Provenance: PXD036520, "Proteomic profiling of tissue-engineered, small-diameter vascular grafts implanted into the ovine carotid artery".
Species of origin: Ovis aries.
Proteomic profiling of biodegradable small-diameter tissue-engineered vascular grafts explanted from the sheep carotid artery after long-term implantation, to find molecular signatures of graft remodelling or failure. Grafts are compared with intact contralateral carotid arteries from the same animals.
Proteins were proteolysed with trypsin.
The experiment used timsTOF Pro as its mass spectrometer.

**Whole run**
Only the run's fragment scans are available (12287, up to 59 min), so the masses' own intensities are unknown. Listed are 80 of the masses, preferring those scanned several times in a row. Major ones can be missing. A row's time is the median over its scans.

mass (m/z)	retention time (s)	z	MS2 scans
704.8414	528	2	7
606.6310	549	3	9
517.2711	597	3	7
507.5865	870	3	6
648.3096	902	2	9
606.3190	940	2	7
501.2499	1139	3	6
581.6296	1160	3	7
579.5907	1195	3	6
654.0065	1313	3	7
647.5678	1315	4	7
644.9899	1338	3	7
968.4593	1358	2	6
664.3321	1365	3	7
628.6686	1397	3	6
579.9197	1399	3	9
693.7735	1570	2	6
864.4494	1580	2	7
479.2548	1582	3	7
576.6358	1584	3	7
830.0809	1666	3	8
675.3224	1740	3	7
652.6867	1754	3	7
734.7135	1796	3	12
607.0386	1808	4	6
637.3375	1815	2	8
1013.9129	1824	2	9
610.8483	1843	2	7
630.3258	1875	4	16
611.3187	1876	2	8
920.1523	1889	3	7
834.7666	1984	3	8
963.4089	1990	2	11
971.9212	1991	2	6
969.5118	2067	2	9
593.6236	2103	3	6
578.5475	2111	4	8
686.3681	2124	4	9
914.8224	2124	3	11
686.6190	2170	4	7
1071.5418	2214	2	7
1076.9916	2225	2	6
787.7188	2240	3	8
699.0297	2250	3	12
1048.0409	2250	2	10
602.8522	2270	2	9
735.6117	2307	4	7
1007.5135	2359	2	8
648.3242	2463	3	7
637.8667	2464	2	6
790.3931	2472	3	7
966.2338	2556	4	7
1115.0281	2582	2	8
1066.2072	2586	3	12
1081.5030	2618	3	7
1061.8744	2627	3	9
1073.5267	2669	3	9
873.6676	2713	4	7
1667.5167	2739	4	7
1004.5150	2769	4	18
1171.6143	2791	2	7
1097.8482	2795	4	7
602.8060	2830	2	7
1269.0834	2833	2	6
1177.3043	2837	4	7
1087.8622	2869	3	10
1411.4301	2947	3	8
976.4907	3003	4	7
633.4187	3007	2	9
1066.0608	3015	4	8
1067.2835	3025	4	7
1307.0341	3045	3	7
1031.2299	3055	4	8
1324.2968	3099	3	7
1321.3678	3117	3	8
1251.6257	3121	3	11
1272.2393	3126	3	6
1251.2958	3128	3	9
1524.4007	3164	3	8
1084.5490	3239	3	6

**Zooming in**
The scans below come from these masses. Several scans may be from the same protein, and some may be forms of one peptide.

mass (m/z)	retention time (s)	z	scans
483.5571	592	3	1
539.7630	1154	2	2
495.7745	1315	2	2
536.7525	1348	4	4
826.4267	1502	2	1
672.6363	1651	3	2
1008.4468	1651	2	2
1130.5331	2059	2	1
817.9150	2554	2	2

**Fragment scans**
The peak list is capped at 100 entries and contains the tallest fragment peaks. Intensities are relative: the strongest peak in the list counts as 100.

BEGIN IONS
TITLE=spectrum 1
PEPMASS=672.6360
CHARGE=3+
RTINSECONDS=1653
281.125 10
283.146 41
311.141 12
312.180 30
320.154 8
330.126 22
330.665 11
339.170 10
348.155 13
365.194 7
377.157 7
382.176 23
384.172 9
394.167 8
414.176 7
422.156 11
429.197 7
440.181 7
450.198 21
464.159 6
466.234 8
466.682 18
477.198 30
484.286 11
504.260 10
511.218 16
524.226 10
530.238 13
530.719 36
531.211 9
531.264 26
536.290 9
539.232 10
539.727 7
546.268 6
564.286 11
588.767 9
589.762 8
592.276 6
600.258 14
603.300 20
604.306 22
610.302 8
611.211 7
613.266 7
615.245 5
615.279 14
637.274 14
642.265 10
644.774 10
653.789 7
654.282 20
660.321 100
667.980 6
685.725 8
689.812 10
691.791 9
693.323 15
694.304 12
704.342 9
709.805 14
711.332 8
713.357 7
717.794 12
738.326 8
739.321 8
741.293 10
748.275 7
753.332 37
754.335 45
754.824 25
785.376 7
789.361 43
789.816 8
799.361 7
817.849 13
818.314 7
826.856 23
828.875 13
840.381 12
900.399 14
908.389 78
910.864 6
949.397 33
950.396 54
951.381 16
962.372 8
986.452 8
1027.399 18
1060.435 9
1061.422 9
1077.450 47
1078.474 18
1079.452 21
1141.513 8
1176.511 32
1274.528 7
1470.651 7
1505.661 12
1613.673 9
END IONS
Identified fragments:
  660.321 y6
  908.389 y15(2+)
  1077.450 y9
  789.361 y7
  283.146 internal YF-28
  753.332 y13(2+)
  530.719 y9-17(2+)
  949.397 y8
  1176.511 y10
  312.180 y2
  477.198 internal FAEE
  826.856 y14(2+)
  382.176 internal YFA
  603.300 y5
  466.682 y8-17(2+)
  511.218 internal YFAE
  693.323 b6-18
  817.849 y14-18(2+)
  348.155 internal FAE
  717.794 y12(2+)
  840.381 b7
  1505.661 y13
  311.141 internal YF
  330.665 y6(2+)
  564.286 b5-18
  539.232 y9(2+)
  644.774 y11-17(2+)
  588.767 y10(2+)
  1060.435 y9-17
  711.332 b6
  429.197 internal AEEV
  546.268 y4
Sequence: TVYFAEEVQC(cam)EGGSFHR
Assignment confidence: 99%

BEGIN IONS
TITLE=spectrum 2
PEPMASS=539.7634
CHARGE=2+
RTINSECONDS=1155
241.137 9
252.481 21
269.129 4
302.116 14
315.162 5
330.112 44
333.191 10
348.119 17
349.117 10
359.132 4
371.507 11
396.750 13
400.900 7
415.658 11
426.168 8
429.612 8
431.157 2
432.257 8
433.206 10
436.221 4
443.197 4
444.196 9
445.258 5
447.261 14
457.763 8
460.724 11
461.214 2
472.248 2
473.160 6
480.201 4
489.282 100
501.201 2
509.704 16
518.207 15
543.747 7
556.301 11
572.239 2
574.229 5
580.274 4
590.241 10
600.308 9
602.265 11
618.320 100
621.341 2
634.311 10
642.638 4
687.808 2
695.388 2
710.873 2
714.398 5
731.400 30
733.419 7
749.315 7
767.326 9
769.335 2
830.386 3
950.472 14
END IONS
Identified fragments:
  489.282 y4
  330.112 b3-18
  731.400 y6
  348.119 b3
  590.241 b5
  444.196 b8-17(2+)
  432.257 y3
  315.162 internal GKE
  472.248 y4-17
  572.239 b5-18
Sequence: M(ox)AEELGKER
Assignment confidence: 45%
Other possibilities: M(ox)AELEGKER - 40%
The order of two neighbouring residues is in doubt.

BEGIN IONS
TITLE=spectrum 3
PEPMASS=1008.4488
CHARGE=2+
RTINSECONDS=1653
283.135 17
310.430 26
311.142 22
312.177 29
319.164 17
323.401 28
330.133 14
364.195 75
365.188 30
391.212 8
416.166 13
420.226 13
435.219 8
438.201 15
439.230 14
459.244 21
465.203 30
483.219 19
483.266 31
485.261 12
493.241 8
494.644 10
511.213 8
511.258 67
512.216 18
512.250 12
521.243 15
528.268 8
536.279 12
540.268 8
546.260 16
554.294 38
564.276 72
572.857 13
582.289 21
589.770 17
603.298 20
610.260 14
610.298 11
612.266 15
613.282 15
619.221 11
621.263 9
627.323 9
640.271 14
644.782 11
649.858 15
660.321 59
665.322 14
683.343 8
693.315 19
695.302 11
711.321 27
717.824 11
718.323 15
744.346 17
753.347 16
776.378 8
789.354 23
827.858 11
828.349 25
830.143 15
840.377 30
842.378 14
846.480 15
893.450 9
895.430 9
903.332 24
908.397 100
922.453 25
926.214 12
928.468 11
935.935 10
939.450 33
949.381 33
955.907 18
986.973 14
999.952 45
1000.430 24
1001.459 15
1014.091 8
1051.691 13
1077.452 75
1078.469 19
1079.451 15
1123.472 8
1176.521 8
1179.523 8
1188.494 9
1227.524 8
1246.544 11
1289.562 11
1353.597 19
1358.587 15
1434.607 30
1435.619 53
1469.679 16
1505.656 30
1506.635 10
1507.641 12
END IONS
The same neutral mass as scan 1, at another charge and at about the same time. Shared peaks include that scan's y5, y6, y7, y8, y9, y10, y13 and y15(2+).
Identified fragments:
  908.397 y15(2+)
  1077.452 y9
  564.276 b5-18
  511.258 b4
  660.321 y6
  999.952 prec-17(2+)
  554.294 a5
  939.450 b8
  949.381 y8
  1434.607 y12
  840.377 b7
  1505.656 y13
  312.177 y2
  789.354 y7
  459.244 y3
  582.289 b5
  603.298 y5
  693.315 b6-18
  644.782 y11-17(2+)
  1176.521 y10
  528.268 y4-18
  1227.524 b10
  493.241 b4-18
Sequence: TVYFAEEVQC(cam)EGGSFHR
Assignment confidence: 99%

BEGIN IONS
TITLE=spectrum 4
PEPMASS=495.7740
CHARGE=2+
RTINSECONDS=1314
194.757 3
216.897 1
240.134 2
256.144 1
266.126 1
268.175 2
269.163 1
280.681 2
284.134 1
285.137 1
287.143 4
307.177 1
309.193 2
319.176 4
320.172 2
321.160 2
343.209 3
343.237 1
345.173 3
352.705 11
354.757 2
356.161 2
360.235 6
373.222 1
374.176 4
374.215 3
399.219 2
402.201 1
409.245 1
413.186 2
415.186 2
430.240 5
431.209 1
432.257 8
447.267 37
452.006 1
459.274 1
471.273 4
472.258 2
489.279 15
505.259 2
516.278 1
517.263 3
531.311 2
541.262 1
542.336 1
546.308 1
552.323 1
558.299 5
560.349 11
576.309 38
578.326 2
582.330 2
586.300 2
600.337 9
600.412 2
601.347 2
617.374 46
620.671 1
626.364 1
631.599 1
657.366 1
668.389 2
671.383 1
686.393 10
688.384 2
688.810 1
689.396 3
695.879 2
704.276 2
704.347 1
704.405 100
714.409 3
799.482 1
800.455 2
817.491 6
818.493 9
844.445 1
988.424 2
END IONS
Identified fragments:
  704.405 y6
  617.374 y5
  352.705 y6(2+)
  686.393 y6-18
  817.491 y7
  374.176 b3
  287.143 b2
  800.455 y7-17
  356.161 b3-18
  309.193 y5(2+)
  321.160 b5-18(2+)
  799.482 y7-18
  844.445 b7
  409.245 y7(2+)
Sequence: (ac)-MLSERKGK
Assignment confidence: 85%

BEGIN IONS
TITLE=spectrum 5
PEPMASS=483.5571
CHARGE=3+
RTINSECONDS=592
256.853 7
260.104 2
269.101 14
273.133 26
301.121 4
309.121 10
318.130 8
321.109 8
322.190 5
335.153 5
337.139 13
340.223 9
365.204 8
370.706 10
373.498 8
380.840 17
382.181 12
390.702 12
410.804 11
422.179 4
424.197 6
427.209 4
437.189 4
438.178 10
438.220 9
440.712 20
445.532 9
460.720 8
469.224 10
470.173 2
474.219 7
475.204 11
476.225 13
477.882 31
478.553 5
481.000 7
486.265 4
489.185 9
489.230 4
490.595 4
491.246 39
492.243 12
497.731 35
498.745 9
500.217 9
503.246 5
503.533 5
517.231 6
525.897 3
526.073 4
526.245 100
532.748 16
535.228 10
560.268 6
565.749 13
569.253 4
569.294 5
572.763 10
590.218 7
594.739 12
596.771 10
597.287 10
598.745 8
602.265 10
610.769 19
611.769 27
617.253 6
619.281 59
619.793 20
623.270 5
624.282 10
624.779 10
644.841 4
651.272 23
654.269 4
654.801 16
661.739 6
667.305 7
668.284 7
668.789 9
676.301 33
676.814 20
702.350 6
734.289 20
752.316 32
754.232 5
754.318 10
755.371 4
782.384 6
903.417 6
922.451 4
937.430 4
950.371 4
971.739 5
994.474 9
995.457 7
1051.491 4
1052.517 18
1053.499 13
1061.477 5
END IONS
Identified fragments:
  526.245 y10(2+)
  619.281 y11(2+)
  491.246 y4
  497.731 y9(2+)
  676.301 y12(2+)
  752.316 y6
  477.882 prec-17(3+)
  651.272 y5
  440.712 y7(2+)
  610.769 y11-17(2+)
  438.178 b4-17
  469.224 y8(2+)
  994.474 y9
  667.305 y12-18(2+)
  474.219 y4-17
  517.231 y10-18(2+)
  335.153 y2
  437.189 b4-18
  937.430 y8
  569.253 b6
  1051.491 y10
Sequence: PNWGGGKTC(cam)GVC(cam)R
Assignment confidence: 99%

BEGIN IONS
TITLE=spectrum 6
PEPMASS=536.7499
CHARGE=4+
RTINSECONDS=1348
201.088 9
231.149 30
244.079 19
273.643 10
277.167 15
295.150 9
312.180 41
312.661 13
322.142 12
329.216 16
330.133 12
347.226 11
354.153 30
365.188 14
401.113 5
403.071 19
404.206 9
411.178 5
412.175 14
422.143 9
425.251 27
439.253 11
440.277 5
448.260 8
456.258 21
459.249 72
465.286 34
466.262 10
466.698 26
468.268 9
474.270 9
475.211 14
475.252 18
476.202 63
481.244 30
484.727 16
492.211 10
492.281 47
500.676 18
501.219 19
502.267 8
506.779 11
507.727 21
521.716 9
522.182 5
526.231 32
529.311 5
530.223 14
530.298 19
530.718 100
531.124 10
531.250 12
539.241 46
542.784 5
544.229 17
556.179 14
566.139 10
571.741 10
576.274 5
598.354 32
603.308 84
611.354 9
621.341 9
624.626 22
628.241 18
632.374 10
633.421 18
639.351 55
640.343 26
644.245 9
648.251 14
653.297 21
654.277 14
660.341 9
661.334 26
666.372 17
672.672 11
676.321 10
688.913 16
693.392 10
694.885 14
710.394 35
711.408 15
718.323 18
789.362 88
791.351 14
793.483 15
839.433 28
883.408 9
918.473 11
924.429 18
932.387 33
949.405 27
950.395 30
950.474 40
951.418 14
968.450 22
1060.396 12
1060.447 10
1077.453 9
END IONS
Against scan 1, this peptide measures about 128.08 Da heavier. Shared peaks include scan 1's y2, y5, y7, y8, y9 and y9(2+). Moved by the same mass: scan 1's b6 to 839.433 (b7 here).
Identified fragments:
  530.718 y9-17(2+)
  789.362 y7
  603.308 y5
  459.249 y3
  639.351 b5
  492.281 b4
  539.241 y9(2+)
  312.180 y2
  950.474 b8-18
  710.394 b6
  932.387 y8-17
  481.244 internal VYFA
  839.433 b7
  949.405 y8
  466.698 y8-17(2+)
  653.297 y11(2+)
  475.252 b4-17
  329.216 b3
  530.223 y9-18(2+)
  791.351 b14-17(2+)
  475.211 y8(2+)
  330.133 internal AEE
  273.643 y4(2+)
  1060.447 y9-17
  201.088 internal AE
  295.150 y2-17
  474.270 b4-18
  621.341 b5-18
  1077.453 y9
  611.354 a5
Sequence: KTVYFAEEVQC(cam)EGGSFHR
Assignment confidence: 99%

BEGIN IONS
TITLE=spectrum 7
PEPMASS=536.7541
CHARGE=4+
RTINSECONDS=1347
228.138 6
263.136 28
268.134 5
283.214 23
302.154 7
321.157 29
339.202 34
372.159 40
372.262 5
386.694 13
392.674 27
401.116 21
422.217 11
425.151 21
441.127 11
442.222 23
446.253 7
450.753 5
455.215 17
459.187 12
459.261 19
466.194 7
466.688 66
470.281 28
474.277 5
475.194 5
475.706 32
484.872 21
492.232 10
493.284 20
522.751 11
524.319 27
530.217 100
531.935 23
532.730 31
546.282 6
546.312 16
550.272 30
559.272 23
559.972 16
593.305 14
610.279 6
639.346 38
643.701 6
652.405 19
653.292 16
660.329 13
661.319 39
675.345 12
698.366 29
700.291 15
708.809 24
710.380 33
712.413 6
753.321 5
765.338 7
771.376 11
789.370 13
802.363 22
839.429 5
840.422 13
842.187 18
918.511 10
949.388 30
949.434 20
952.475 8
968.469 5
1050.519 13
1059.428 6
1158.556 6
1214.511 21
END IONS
The same precursor as scan 6 and at about the same time. Recurring here: scan 6's b5, b6, b7, y7, y8 and y11(2+).
Identified fragments:
  530.217 y9-18(2+)
  466.688 y8-17(2+)
  639.346 b5
  710.380 b6
  949.388 y8
  708.809 y12-18(2+)
  442.222 y3-17
  653.292 y11(2+)
  660.329 y6
  1050.519 b9-17
  789.370 y7
  466.194 y8-18(2+)
  302.154 y5(2+)
  546.282 y4
  1059.428 y9-18
  474.277 b4-18
  475.194 y8(2+)
  753.321 y13(2+)
  839.429 b7
  968.469 b8
Sequence: KTVYFAEEVQC(cam)EGGSFHR
Assignment confidence: 99%

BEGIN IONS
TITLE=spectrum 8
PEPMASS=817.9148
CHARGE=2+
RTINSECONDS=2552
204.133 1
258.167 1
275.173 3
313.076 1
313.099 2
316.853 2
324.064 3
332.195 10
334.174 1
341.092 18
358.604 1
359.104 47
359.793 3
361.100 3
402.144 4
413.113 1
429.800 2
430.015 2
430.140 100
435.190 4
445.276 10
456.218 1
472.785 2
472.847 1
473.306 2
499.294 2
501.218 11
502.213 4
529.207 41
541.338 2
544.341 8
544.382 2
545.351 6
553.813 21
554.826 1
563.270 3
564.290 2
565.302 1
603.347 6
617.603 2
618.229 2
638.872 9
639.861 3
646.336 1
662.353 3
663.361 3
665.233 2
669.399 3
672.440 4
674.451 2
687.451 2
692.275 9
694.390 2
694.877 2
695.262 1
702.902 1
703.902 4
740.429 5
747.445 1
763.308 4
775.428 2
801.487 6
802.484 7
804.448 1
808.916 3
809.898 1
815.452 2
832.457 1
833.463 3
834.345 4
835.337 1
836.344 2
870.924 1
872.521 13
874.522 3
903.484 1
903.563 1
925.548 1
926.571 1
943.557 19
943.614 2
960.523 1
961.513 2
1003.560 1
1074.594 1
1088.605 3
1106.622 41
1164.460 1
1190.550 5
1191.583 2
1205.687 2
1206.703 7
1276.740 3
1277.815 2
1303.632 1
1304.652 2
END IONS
Identified fragments:
  430.140 b4
  359.104 b3
  529.207 b5
  1106.622 y11
  553.813 y11(2+)
  943.557 y10
  341.092 b3-18
  872.521 y9
  445.276 y5
  332.195 y4
  692.275 b6
  638.872 y13(2+)
  544.341 y6
  801.487 y8
  603.347 y12(2+)
  1190.550 b11
  763.308 b7
  834.345 b8
  402.144 a4
  672.440 y7
  435.190 internal YAAE
  1088.605 y11-18
  808.916 prec-18(2+)
  1276.740 y13
  275.173 y3
  1205.687 y12
  694.390 y14(2+)
  334.174 internal AVY
  925.548 y10-18
  204.133 y2
  413.113 b4-17
  1303.632 b12
Sequence: C(cam)SQ(-nh3)AVYAAEKVIGAGK
Assignment confidence: 75%

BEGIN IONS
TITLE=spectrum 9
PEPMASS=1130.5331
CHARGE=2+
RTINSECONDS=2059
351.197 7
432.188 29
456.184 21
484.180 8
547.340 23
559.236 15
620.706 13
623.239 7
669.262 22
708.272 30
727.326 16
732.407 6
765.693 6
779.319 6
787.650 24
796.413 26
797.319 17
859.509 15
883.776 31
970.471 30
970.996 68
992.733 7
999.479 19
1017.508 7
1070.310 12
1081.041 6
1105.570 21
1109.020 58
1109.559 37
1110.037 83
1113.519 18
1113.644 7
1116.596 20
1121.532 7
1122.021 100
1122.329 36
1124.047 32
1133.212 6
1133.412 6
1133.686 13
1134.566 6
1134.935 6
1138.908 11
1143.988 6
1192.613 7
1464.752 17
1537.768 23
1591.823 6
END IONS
Identified fragments:
  1122.021 prec-17(2+)
  708.272 b7-18
  970.471 y19(2+)
  796.413 y16(2+)
  669.262 b6
  1105.570 y10
  797.319 b8
  859.509 y8
  484.180 b4
  1121.532 prec-18(2+)
  1192.613 y11
  779.319 b8-18
  1591.823 y16
Sequence: (carb)-GYGYGQGAGTLSMDKGESLGIR
Assignment confidence: 35%

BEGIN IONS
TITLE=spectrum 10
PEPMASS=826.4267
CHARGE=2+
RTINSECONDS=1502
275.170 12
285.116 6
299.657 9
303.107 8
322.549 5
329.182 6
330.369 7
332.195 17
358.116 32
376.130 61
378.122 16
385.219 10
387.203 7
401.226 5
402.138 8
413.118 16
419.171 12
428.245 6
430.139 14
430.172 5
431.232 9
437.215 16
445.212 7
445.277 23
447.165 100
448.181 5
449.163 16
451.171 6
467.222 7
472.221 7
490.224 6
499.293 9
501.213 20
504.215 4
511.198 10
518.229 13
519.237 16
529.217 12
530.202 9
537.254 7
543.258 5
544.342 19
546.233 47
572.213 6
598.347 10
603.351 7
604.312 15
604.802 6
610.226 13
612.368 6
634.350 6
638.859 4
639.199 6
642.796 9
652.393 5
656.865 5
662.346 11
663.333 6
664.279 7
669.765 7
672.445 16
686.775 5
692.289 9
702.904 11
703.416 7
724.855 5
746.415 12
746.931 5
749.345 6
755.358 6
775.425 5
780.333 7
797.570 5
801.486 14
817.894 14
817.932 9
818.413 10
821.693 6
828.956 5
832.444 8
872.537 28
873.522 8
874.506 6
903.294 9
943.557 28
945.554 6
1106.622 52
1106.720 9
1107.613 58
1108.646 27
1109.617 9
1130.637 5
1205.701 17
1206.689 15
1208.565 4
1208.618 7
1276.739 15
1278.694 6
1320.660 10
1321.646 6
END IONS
Identified fragments:
  447.165 b4
  376.130 b3
  1106.622 y11
  546.233 b5
  358.116 b3-18
  943.557 y10
  872.537 y9
  445.277 y5
  544.342 y6
  332.195 y4
  1205.701 y12
  672.445 y7
  1276.739 y13
  801.486 y8
  430.139 b4-17
  529.217 b5-17
  275.170 y3
  419.171 a4
  746.415 y15(2+)
  702.904 y14(2+)
  1320.660 b12
  603.351 y12(2+)
  780.333 b7
  329.182 internal AEK
  428.245 y5-17
  724.855 b14(2+)
  638.859 y13(2+)
Sequence: C(cam)SQAVYAAEKVIGAGK
Assignment confidence: 99%

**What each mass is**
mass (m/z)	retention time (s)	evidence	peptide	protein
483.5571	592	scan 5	PNWGGGKTC(cam)GVC(cam)R	Cysteine and glycine-rich protein 1 (A0A835ZW16)
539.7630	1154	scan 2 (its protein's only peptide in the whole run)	M(ox)AEELGKER (only a guess)	Uncharacterized protein (A0AC11DP40), if the peptide is right (rests on one peptide)
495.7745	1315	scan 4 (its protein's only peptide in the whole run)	(ac)-MLSERKGK	PLTP (rests on one peptide)
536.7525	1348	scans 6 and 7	KTVYFAEEVQC(cam)EGGSFHR	Cysteine and glycine-rich protein 1 (A0A835ZW16)
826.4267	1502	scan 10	C(cam)SQAVYAAEKVIGAGK	Cysteine and glycine-rich protein 1 (A0A835ZW16)
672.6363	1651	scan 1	TVYFAEEVQC(cam)EGGSFHR	Cysteine and glycine-rich protein 1 (A0A835ZW16)
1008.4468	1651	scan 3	TVYFAEEVQC(cam)EGGSFHR	Cysteine and glycine-rich protein 1 (A0A835ZW16)
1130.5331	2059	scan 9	(carb)-GYGYGQGAGTLSMDKGESLGIR (only a guess)	Cysteine and glycine-rich protein 1 (A0A835ZW16), if the peptide is right
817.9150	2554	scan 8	C(cam)SQ(-nh3)AVYAAEKVIGAGK (uncertain)	Cysteine and glycine-rich protein 1 (A0A835ZW16), if the peptide is right

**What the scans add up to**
- Scans 1, 3, 5, 6, 7 and 10: 4 peptides of Cysteine and glycine-rich protein 1 (JEQ12_004058, A0A835ZW16). These scans cover residues 26-56 and 146-161 of its 217 residues. Scans 8 and 9 may belong here too.